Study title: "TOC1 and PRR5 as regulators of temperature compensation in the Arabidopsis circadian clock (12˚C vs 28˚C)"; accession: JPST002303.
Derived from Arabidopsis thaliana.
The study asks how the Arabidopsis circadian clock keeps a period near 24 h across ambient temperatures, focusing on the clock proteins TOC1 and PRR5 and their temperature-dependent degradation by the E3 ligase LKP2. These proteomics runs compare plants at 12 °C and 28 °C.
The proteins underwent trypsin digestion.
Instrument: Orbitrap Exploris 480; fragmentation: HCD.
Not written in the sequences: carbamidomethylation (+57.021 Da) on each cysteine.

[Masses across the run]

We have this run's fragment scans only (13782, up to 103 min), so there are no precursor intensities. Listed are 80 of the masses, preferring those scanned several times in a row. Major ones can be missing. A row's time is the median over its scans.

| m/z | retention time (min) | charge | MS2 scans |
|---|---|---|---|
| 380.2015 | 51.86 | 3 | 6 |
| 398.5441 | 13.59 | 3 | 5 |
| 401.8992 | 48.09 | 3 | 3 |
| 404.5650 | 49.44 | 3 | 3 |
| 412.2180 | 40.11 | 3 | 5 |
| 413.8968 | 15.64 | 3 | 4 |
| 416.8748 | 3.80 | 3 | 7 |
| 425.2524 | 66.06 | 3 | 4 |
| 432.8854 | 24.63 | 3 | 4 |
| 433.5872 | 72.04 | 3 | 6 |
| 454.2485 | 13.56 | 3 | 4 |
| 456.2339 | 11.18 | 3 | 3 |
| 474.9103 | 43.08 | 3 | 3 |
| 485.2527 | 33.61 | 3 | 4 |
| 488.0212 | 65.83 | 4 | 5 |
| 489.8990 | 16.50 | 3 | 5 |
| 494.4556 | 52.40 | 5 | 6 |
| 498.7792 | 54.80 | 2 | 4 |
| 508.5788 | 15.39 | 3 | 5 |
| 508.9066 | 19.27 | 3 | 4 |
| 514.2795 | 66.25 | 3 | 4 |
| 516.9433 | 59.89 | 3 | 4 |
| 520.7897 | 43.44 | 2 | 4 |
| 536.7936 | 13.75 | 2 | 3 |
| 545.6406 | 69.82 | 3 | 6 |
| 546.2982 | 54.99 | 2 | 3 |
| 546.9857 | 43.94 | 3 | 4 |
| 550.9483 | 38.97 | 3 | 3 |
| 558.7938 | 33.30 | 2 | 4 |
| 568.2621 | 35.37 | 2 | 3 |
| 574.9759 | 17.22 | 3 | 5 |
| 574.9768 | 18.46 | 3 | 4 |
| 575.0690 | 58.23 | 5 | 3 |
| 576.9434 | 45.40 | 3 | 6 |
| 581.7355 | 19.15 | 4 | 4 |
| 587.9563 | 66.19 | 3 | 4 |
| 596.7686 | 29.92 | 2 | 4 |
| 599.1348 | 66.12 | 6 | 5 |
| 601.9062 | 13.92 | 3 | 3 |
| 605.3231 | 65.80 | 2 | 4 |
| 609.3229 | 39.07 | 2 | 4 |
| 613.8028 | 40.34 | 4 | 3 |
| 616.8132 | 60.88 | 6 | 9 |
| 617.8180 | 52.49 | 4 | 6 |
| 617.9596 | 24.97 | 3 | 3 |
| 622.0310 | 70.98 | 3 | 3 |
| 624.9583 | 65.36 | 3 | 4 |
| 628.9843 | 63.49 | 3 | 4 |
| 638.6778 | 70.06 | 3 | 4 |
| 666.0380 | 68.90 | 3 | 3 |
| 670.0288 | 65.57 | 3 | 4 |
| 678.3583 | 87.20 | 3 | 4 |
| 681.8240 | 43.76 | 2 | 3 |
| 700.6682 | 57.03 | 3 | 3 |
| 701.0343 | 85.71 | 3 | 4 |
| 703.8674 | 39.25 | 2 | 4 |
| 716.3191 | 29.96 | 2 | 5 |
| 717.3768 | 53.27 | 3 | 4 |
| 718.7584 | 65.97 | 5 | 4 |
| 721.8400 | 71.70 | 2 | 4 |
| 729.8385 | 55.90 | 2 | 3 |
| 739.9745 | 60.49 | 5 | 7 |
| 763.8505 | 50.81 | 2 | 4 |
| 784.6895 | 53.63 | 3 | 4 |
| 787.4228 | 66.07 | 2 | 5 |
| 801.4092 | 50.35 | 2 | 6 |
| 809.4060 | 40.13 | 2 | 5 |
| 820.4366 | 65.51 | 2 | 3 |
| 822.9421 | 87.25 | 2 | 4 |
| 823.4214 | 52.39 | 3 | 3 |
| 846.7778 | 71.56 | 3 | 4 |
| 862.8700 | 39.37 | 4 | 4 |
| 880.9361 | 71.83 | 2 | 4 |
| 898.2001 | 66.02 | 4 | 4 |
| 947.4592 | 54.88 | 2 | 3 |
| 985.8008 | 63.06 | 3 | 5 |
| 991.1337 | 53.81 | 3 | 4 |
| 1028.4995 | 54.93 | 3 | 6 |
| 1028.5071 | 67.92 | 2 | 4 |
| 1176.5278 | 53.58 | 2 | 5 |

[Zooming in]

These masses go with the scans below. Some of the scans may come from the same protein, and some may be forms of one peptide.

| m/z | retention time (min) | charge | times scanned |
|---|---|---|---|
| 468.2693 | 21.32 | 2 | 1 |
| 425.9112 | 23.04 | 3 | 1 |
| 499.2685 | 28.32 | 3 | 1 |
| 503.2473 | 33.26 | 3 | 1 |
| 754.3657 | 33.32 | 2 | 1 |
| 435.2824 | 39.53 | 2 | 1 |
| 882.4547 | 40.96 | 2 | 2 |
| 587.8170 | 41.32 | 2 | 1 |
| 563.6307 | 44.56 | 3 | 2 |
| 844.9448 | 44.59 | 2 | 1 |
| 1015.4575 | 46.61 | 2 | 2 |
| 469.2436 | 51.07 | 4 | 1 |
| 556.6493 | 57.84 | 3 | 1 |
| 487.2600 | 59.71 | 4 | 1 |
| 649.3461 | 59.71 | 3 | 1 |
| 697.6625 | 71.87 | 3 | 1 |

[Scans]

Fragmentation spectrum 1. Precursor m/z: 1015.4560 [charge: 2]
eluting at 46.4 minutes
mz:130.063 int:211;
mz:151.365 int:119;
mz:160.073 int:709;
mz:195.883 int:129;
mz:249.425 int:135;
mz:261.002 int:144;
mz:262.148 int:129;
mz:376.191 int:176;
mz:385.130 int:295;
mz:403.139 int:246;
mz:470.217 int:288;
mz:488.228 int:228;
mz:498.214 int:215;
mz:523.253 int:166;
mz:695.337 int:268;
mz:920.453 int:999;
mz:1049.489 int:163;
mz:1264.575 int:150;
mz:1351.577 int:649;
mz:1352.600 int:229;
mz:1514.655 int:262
Best match: ETGDIYSTNEPQTAFNSR
Confidence: 0.90
Marked peaks: 920.453 is y8, 385.130 is b4-H2O, 695.337 is y6, 1514.655 is y13, 403.139 is b4, 498.214 is b5-H2O, 376.191 is y3, 523.253 is y4, 1049.489 is y9, 1264.575 is y11, 262.148 is y2

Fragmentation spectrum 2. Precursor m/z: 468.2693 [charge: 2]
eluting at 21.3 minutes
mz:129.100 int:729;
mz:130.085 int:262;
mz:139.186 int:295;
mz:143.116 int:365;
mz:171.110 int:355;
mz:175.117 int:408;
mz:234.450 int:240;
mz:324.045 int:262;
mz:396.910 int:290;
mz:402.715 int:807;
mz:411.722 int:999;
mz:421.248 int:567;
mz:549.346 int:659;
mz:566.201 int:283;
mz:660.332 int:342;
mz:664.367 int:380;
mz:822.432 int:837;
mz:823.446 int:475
Best match: IGTDKVFR
Confidence: 0.99
Marked peaks: 411.722 is y7++, 822.432 is y7, 402.715 is y7-H2O++, 549.346 is y4, 421.248 is y3, 175.117 is y1, 664.367 is y5, 143.116 is a2, 171.110 is b2

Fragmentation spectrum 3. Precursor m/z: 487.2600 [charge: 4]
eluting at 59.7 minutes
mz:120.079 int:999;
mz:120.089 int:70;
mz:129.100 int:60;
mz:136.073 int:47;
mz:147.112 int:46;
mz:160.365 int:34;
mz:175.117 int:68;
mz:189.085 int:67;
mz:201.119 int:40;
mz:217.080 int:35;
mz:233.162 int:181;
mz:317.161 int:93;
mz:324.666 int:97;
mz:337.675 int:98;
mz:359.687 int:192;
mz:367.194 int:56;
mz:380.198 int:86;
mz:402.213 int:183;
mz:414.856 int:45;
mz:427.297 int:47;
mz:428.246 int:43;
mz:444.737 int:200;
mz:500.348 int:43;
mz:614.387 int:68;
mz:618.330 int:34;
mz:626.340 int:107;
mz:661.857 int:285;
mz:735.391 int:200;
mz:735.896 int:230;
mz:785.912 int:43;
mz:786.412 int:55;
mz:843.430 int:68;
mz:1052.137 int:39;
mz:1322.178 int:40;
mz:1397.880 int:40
Best match: FLDTFAQDRTHNLIVR
Confidence: 0.99
Marked peaks: 120.079 is Imm-F, 661.857 is y11++, 735.896 is y12++ iso1, 735.391 is y12++, 233.162 is a2, 626.340 is y10++, 843.430 is y14++, 614.387 is y5, 175.117 is y1, 189.085 is DT-CO internal, 786.412 is y13++ iso1, 500.348 is y4, 785.912 is y13++, 217.080 is DT internal

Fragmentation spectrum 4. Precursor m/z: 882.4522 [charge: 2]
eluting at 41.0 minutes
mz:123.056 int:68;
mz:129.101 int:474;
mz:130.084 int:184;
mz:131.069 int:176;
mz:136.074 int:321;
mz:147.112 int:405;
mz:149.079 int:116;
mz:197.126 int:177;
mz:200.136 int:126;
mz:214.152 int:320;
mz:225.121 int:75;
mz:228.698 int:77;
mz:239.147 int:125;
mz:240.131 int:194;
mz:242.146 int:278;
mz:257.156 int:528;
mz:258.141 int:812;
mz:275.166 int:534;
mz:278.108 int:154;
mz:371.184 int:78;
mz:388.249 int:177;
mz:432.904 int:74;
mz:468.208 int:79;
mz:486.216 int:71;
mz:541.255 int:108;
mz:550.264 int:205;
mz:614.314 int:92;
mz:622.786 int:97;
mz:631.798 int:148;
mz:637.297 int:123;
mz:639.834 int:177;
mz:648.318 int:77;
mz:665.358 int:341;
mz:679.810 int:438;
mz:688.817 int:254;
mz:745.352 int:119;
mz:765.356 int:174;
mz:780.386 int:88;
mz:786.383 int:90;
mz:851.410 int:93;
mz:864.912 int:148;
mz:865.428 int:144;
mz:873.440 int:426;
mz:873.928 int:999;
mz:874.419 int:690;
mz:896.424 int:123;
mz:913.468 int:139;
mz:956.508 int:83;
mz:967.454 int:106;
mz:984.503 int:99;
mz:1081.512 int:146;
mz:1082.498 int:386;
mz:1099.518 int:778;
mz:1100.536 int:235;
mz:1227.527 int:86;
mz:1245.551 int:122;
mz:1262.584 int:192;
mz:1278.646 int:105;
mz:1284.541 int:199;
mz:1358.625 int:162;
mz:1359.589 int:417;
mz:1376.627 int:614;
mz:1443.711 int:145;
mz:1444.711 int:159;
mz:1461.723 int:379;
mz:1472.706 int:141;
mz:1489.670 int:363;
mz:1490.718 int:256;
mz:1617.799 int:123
Best match: QLEDGRTLADYNIQK
Confidence: 0.99
Marked peaks: 873.928 is prec-NH3++, 258.141 is y2-NH3, 1099.518 is b10, 1376.627 is b12, 275.166 is y2, 257.156 is y2-H2O, 129.101 is y1-H2O, 679.810 is b12-H2O++, 873.440 is prec-H2O++, 1359.589 is b12-NH3, 147.112 is y1, 1082.498 is b10-NH3, 665.358 is y5, 136.074 is Imm-Y, 214.152 is a2, 242.146 is b2, 688.817 is b12++, 550.264 is b10++, 1262.584 is b11, 130.084 is y1-NH3, 388.249 is y3, 639.834 is y11++, 1358.625 is b12-H2O, 278.108 is YN internal, 631.798 is b11++, 1081.512 is b10-H2O, 1472.706 is b13-NH3, 913.468 is b8, 896.424 is b8-NH3, 1617.799 is b14, 1245.551 is b11-NH3, 745.352 is b13++, 541.255 is b10-H2O++, 967.454 is b9-NH3, 1278.646 is y11, 984.503 is b9, 622.786 is b11-H2O++, 851.410 is y7, 780.386 is y6, 956.508 is a9, 468.208 is b4-H2O, 371.184 is b3, 648.318 is y5-NH3, 225.121 is b2-NH3, 486.216 is b4

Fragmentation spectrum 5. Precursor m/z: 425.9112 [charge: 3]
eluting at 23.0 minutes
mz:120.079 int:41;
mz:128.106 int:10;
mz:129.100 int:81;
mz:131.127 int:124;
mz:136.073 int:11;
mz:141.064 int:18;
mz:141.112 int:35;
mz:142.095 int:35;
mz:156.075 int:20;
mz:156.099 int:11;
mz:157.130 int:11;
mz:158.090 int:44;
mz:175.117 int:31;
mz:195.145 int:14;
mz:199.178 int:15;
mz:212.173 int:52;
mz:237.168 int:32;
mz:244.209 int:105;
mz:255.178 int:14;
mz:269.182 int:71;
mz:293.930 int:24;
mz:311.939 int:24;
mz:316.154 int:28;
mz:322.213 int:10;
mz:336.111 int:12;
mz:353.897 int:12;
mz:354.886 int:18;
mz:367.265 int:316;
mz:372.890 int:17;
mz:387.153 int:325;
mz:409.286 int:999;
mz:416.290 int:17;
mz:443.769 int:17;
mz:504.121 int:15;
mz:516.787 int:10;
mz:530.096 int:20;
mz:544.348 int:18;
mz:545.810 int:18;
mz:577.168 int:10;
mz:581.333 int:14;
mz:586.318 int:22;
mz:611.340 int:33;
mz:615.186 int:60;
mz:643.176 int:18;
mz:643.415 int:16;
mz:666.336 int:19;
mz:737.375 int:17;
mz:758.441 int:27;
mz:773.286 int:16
Best match: NAGFKDVQLKR
Confidence: 0.90
Marked peaks: 158.090 is a2, 120.079 is Imm-F, 175.117 is y1, 758.441 is y6, 544.348 is y4, 545.810 is y9++, 416.290 is y3, 443.769 is y7++, 643.415 is y5, 581.333 is y10++, 322.213 is y5++

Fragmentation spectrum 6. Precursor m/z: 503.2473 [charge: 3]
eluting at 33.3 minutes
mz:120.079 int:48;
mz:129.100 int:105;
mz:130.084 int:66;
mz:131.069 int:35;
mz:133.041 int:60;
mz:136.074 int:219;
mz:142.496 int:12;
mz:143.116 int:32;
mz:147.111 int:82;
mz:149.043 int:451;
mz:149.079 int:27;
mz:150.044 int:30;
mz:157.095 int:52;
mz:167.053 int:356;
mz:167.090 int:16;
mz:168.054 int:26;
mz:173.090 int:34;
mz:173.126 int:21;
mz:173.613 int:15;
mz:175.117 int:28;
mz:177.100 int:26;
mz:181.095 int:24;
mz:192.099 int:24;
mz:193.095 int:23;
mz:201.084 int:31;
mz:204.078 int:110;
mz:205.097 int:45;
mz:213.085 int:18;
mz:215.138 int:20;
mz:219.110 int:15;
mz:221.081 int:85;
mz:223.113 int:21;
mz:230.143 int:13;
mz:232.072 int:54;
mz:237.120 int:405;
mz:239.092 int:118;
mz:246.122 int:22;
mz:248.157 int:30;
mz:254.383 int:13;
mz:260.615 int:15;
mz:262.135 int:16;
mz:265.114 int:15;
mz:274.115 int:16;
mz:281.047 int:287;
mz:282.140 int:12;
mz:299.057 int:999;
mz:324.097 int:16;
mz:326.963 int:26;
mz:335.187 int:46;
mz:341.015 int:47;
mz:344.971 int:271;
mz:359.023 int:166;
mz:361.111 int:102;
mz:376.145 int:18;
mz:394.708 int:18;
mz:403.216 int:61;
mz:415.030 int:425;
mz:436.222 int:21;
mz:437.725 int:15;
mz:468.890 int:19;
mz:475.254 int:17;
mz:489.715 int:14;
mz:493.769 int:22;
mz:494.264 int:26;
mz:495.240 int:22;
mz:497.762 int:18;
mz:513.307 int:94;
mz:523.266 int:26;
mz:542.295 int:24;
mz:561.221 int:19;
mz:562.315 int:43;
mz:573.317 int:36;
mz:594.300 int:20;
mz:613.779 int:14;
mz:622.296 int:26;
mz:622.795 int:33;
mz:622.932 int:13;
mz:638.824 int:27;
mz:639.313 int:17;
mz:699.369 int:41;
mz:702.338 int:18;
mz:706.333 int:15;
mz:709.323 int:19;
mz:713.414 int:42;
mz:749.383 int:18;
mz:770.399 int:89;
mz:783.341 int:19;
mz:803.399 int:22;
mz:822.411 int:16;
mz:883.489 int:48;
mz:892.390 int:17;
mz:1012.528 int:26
Best match: TYCAEIAHNISTK
Confidence: 0.99
Marked peaks: 237.120 is a2, 136.074 is Imm-Y, 129.100 is y1-H2O, 770.399 is y7, 147.111 is y1, 130.084 is y1-NH3, 133.041 is Imm-C(cam), 883.489 is y8, 335.187 is y3, 562.315 is y5, 699.369 is y6, 622.795 is y11++ iso1, 248.157 is y2, 1012.528 is y9, 622.296 is y11++, 497.762 is y9-H2O++, 265.114 is b2

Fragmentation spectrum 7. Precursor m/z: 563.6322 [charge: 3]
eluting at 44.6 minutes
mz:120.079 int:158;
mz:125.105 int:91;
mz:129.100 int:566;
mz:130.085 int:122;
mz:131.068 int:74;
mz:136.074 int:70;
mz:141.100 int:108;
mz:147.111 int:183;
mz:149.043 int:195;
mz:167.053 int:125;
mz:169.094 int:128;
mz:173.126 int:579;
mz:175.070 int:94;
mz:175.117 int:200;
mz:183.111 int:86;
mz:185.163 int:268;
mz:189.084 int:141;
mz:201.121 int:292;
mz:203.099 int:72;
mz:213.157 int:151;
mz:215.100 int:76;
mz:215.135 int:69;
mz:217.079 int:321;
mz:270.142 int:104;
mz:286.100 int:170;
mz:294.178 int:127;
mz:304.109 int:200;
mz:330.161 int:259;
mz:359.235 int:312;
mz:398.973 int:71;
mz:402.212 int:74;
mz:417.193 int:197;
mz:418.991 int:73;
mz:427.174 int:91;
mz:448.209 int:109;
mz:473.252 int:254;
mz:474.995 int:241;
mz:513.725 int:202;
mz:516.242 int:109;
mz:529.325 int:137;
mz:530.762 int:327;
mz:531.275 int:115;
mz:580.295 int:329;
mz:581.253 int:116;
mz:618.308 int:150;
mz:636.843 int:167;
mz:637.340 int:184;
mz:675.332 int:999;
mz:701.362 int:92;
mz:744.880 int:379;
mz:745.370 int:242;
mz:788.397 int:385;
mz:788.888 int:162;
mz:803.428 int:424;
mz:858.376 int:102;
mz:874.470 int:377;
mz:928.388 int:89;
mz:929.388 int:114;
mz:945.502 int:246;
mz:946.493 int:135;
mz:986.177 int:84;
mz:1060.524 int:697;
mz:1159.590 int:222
Best match: LSSELVDAAKGSGDAIR
Confidence: 0.99
Marked peaks: 675.332 is y7, 1060.524 is y11, 173.126 is a2, 803.428 is y8, 788.397 is y16++, 744.880 is y15++, 874.470 is y9, 580.295 is y12++, 530.762 is y11++, 217.079 is SE internal, 359.235 is y3, 201.121 is b2, 185.163 is LV-CO internal, 330.161 is SEL internal, 473.252 is y10++, 945.502 is y10, 1159.590 is y12, 304.109 is SSE internal, 175.117 is y1, 417.193 is b4, 637.340 is y13++ iso1, 286.100 is SSE-H2O internal, 636.843 is y13++, 213.157 is LV internal, 618.308 is y6, 189.084 is SE-CO internal, 531.275 is y5, 270.142 is b3-H2O, 175.070 is SS internal, 701.362 is y14++, 183.111 is b2-H2O, 215.100 is VD internal, 402.212 is y8++

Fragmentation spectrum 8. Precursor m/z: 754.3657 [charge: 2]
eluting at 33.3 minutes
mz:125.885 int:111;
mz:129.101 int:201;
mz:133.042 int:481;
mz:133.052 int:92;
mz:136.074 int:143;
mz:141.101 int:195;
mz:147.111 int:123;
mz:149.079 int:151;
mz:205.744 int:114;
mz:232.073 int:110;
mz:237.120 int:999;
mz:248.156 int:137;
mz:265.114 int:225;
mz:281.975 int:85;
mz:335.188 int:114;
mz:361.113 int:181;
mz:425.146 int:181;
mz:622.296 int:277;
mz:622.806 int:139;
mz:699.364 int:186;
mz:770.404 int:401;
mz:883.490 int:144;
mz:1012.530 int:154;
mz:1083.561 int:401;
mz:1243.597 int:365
Same neutral mass as scan 6, at another charge and at about the same time. Recurring here: scan 6's y1, y2, y3, y6, y7, y8, y9 and y11++.
Best match: TYCAEIAHNISTK
Confidence: 0.99
Marked peaks: 237.120 is a2, 133.042 is Imm-C(cam), 770.404 is y7, 1083.561 is y10, 1243.597 is y11, 622.296 is y11++, 265.114 is b2, 129.101 is y1-H2O, 699.364 is y6, 425.146 is b3, 361.113 is CAE internal, 1012.530 is y9, 883.490 is y8, 136.074 is Imm-Y, 248.156 is y2, 147.111 is y1, 335.188 is y3, 232.073 is CA internal

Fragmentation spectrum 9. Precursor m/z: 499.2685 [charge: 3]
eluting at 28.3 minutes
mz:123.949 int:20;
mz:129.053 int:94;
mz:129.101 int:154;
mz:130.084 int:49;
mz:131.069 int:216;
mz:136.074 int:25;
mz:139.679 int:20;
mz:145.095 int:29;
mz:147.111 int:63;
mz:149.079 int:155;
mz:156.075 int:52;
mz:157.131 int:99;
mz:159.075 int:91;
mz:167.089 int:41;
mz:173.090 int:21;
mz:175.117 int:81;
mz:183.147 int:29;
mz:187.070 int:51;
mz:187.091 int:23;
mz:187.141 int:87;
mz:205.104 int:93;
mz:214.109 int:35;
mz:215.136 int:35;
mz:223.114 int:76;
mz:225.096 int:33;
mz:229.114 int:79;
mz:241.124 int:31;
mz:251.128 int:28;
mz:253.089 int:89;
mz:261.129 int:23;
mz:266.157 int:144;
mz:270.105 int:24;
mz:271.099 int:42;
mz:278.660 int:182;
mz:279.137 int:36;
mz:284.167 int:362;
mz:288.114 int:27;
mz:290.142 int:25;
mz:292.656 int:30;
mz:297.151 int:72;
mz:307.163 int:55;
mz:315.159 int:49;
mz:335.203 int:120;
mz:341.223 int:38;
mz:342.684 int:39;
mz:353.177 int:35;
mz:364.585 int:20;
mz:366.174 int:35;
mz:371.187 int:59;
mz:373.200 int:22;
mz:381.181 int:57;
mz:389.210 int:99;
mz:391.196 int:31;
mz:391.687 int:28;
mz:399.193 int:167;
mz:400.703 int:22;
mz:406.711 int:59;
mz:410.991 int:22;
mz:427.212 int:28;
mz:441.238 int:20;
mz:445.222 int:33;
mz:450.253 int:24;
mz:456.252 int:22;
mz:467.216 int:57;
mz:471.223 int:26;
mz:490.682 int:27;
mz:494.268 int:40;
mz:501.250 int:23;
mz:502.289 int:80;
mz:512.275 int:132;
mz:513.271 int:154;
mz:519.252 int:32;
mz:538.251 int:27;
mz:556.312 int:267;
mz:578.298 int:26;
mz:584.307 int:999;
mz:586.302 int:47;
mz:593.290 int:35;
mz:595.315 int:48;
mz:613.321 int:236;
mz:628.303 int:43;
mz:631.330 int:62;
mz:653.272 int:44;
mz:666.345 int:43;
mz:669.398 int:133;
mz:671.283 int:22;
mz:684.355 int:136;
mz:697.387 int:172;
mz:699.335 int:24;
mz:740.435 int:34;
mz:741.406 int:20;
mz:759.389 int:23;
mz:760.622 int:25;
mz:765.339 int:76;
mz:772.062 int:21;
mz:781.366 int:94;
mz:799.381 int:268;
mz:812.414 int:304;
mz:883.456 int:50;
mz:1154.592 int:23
Best match: AIRDGAIDATIDHK
Confidence: 0.99
Marked peaks: 584.307 is b6, 284.167 is y2, 812.414 is b8, 799.381 is y7, 556.312 is a6, 613.321 is y5, 697.387 is b7, 399.193 is y3, 129.101 is y1-H2O, 513.271 is b5, 266.157 is y2-H2O, 684.355 is y6, 669.398 is a7, 512.275 is y4, 157.131 is a2, 781.366 is y7-H2O, 159.075 is DA-CO internal, 253.089 is DH internal, 187.141 is TI-CO internal, 229.114 is ID internal, 147.111 is y1, 371.187 is AIDA internal, 406.711 is b8++, 467.216 is TIDH internal, 381.181 is y3-H2O, 307.163 is y5++, 187.070 is DA internal, 883.456 is b9, 130.084 is y1-NH3, 595.315 is y5-H2O, 666.345 is y6-H2O, 494.268 is y4-H2O, 342.684 is y6++, 341.223 is b3, 215.136 is TI internal, 366.174 is IDH internal, 225.096 is DH-CO internal, 292.656 is b6++, 145.095 is AT-CO internal, 391.687 is y7-NH3++, 288.114 is DAT internal, 270.105 is DAT-H2O internal, 456.252 is b4, 173.090 is AT internal
Further peaks fit a co-eluting peptide: VVHQEGDVEIVDR/3 at m/z 498.92, with 175.117 is y1, 290.142 is y2, 389.210 is y3, 502.289 is y4, 631.330 is y5, 765.339 is b7

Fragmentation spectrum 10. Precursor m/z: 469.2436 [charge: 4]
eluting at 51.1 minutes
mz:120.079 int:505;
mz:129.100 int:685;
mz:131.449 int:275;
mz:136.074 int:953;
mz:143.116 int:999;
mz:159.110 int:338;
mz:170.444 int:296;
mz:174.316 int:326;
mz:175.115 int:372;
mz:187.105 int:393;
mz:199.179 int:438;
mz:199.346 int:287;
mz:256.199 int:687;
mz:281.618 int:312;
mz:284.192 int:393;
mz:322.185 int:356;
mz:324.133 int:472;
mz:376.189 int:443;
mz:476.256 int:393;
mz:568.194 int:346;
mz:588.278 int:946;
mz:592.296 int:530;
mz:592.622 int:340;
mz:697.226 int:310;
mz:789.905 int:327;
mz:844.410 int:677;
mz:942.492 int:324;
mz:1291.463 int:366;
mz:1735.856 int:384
Best match: VSDIKRPEDFVHEFR
Confidence: 0.90
Marked peaks: 588.278 is y4, 592.296 is y14+++, 120.079 is Imm-F, 187.105 is b2, 322.185 is y2, 159.110 is a2

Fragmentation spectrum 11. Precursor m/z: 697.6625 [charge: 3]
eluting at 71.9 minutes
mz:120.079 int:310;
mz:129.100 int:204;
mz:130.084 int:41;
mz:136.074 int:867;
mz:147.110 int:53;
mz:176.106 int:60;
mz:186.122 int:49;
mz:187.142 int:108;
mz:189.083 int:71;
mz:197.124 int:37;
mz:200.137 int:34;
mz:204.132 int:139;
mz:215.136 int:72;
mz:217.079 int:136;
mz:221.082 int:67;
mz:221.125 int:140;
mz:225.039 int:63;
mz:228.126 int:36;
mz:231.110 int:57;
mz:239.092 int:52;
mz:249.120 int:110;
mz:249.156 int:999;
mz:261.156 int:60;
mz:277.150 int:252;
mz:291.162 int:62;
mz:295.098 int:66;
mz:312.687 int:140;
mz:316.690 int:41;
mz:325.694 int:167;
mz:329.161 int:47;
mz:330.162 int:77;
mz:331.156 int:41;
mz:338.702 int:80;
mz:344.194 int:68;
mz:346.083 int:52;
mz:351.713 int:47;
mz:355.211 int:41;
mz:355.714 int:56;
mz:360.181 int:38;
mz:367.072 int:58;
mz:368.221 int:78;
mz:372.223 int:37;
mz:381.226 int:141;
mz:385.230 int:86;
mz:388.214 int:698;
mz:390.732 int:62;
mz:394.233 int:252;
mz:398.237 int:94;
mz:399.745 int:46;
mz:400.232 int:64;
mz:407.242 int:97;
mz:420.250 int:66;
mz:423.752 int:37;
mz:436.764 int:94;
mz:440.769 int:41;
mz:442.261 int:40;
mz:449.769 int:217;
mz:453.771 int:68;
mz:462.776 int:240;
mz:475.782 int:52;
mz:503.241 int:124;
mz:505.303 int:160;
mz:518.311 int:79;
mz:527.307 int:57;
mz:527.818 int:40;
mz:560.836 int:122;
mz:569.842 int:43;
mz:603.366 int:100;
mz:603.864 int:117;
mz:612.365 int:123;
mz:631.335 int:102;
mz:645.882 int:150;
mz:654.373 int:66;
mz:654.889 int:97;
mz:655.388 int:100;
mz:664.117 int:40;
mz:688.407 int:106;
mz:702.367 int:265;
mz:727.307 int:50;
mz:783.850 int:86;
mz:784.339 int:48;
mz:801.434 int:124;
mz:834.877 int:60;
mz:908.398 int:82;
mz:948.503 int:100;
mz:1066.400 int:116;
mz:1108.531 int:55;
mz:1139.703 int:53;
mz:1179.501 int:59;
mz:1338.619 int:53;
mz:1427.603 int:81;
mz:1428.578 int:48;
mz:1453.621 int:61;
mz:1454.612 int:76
Best match: YIFTIDDDCFVAKDPSGK
Confidence: 0.99
Marked peaks: 249.156 is a2, 136.074 is Imm-Y, 388.214 is y4, 120.079 is Imm-F, 702.367 is y7, 277.150 is b2, 129.100 is y1-H2O, 221.125 is FT-CO internal, 204.132 is y2, 801.434 is y8, 503.241 is y5, 249.120 is FT internal, 187.142 is TI-CO internal, 631.335 is y6, 948.503 is y9, 783.850 is y14++, 330.162 is TID internal, 215.136 is TI internal, 291.162 is y3, 1453.621 is y13, 261.156 is IF internal, 231.110 is FT-H2O internal, 1108.531 is y10, 147.110 is y1, 346.083 is DDD internal, 727.307 is y13++, 186.122 is y2-H2O, 130.084 is y1-NH3, 197.124 is TI-H2O internal, 200.137 is AK internal

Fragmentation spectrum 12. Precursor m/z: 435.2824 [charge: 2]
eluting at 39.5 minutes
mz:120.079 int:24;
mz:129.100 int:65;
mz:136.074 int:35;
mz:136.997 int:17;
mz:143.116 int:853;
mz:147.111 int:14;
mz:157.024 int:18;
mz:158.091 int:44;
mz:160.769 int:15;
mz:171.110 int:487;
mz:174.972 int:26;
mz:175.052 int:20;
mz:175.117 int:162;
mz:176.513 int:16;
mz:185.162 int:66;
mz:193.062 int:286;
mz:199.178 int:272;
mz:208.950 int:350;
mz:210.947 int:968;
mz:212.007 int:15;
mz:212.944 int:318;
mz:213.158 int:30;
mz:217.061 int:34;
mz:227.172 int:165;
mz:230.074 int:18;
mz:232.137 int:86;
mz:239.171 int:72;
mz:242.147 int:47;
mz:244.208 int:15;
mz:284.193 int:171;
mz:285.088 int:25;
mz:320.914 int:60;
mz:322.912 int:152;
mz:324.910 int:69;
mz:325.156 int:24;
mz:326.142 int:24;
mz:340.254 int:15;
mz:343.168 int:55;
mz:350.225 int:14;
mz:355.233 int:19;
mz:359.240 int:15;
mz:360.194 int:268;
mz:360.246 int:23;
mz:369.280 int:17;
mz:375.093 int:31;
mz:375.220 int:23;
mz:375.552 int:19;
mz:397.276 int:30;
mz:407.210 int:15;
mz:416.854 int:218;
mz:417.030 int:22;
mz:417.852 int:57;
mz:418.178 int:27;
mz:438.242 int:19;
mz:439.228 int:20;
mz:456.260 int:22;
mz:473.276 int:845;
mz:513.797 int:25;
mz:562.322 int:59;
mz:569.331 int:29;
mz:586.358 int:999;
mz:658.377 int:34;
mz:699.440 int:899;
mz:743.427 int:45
Best match: AVILLQGR
Confidence: 0.99
Marked peaks: 586.358 is y5, 699.440 is y6, 143.116 is a2, 473.276 is y4, 171.110 is b2, 199.178 is IL-CO internal, 360.194 is y3, 284.193 is b3, 227.172 is IL internal, 175.117 is y1, 232.137 is y2, 185.162 is VI-CO internal, 343.168 is y3-NH3, 242.147 is LQ internal, 158.091 is y1-NH3, 397.276 is b4, 213.158 is VI internal, 569.331 is y5-NH3, 369.280 is a4, 340.254 is ILL internal, 350.225 is y6++

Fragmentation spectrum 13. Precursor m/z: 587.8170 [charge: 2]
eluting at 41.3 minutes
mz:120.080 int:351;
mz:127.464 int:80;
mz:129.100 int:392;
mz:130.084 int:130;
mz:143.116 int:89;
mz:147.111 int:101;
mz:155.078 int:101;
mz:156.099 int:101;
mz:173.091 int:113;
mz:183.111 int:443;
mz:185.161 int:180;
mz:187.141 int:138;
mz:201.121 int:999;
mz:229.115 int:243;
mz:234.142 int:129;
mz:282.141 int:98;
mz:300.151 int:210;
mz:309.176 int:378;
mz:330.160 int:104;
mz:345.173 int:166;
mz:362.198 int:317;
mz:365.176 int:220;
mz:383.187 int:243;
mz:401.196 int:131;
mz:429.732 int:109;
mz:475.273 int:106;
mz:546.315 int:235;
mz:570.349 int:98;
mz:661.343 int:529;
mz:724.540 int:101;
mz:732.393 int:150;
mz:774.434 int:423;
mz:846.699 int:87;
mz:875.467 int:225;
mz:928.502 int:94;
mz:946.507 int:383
Best match: EVATLDALQSK
Confidence: 0.99
Marked peaks: 201.121 is a2, 661.343 is y6, 129.100 is y1-H2O, 946.507 is y9, 362.198 is y3, 383.187 is b4-H2O, 229.115 is b2, 546.315 is y5, 875.467 is y8, 300.151 is b3, 345.173 is y3-NH3, 401.196 is b4, 130.084 is y1-NH3, 234.142 is y2, 173.091 is AT internal, 330.160 is TLD internal, 147.111 is y1, 155.078 is AT-H2O internal, 282.141 is b3-H2O, 928.502 is y9-H2O

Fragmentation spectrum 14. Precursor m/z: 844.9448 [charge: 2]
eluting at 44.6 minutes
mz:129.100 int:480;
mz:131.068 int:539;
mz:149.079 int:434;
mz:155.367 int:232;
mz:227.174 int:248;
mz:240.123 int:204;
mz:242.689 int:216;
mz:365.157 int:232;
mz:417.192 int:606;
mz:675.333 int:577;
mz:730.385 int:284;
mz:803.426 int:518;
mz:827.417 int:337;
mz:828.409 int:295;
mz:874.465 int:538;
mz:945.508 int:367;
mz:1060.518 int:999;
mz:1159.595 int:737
The same neutral mass as scan 7, in a different charge state and at about the same time. Recurring here: scan 7's b4, y7, y8, y9, y10, y11 and y12.
Best match: LSSELVDAAKGSGDAIR
Confidence: 0.90
Marked peaks: 1060.518 is y11, 1159.595 is y12, 417.192 is b4, 675.333 is y7, 874.465 is y9, 803.426 is y8, 945.508 is y10

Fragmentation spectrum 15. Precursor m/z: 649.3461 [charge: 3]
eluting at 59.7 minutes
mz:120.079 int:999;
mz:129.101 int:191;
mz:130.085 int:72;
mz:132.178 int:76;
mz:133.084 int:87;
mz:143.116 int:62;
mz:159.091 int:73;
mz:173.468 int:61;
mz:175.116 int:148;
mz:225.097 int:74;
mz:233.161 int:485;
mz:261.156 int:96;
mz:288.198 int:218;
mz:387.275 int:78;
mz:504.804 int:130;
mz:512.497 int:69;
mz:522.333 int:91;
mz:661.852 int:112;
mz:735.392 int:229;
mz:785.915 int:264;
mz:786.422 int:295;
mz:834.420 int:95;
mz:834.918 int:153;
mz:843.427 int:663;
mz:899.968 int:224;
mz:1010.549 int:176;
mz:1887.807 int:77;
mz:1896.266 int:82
The same neutral mass as scan 3, at another charge and at about the same time. Shared peaks include that scan's y1, y12++, y13++ and y14++.
Best match: FLDTFAQDRTHNLIVR
Confidence: 0.90
Marked peaks: 120.079 is Imm-F, 843.427 is y14++, 233.161 is a2, 786.422 is y13++ iso1, 785.915 is y13++, 735.392 is y12++, 899.968 is y15++, 834.918 is y14-NH3++, 175.116 is y1, 504.804 is y8++, 261.156 is b2, 834.420 is y14-H2O++

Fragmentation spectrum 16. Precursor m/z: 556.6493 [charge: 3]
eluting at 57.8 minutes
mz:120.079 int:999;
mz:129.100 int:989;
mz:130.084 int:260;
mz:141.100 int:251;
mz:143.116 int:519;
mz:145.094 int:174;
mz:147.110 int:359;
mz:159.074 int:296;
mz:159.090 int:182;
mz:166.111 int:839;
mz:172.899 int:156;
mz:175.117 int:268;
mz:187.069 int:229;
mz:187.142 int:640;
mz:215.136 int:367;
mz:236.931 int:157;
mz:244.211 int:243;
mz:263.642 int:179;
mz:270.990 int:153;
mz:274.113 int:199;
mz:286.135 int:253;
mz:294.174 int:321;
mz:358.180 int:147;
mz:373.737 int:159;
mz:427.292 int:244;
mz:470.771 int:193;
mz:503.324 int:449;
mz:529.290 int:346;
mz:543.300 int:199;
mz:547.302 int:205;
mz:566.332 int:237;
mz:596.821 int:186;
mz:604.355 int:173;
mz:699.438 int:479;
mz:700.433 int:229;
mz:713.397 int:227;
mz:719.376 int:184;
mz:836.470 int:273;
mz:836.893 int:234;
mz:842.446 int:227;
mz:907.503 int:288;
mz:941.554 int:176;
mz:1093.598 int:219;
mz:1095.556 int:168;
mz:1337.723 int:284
Best match: RLPQAFEIGIPDRR
Confidence: 0.90
Marked peaks: 120.079 is Imm-F, 166.111 is y2++, 1337.723 is b12, 175.117 is y1, 566.332 is b5, 713.397 is b6, 842.446 is b7, 543.300 is y4, 263.642 is y4-NH3++

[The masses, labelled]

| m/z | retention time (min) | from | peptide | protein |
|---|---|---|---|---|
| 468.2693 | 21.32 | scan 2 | IGTDKVFR | PAB2 |
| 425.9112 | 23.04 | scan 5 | NAGFKDVQLKR | VTE3 |
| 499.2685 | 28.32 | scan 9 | AIRDGAIDATIDHK | RPN3A (or a close relative) |
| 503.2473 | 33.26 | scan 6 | TYCAEIAHNISTK | RPL32B |
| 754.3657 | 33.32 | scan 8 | TYCAEIAHNISTK | RPL32B |
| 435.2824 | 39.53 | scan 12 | AVILLQGR | RPL27C (or a close relative) |
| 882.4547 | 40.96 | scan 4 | QLEDGRTLADYNIQK | RPS27AB (or a close relative) |
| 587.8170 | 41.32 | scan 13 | EVATLDALQSK | RPL27C |
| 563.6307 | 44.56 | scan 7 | LSSELVDAAKGSGDAIR | rps7-A |
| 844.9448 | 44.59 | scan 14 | LSSELVDAAKGSGDAIR | rps7-A |
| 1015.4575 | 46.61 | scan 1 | ETGDIYSTNEPQTAFNSR | RPN3A (or a close relative) |
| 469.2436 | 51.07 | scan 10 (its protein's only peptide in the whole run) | VSDIKRPEDFVHEFR | RPL7A (rests on one peptide) |
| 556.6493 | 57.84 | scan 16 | RLPQAFEIGIPDRR | AAA+ ATPase domain-containing protein (A0A178V5Z4) |
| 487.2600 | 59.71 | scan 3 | FLDTFAQDRTHNLIVR | RPN3A |
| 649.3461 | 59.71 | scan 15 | FLDTFAQDRTHNLIVR | RPN3A |
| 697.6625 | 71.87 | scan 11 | YIFTIDDDCFVAKDPSGK | RGP2 (or a close relative) |

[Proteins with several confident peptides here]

- Scans 1, 3, 9 and 15: 3 peptides of 26S proteasome non-ATPase regulatory subunit 3 homolog A (RPN3A, Q9LNU4). These scans cover residues 335-350, 397-410 and 418-435 of its 488 residues. 2 of the peptides could also come from a close relative.
- Scans 12 and 13: 2 peptides of Large ribosomal subunit protein eL27x (RPL27C, P51419). These scans cover residues 10-17 and 93-103 of its 135 residues. 1 of the peptides could also come from a close relative.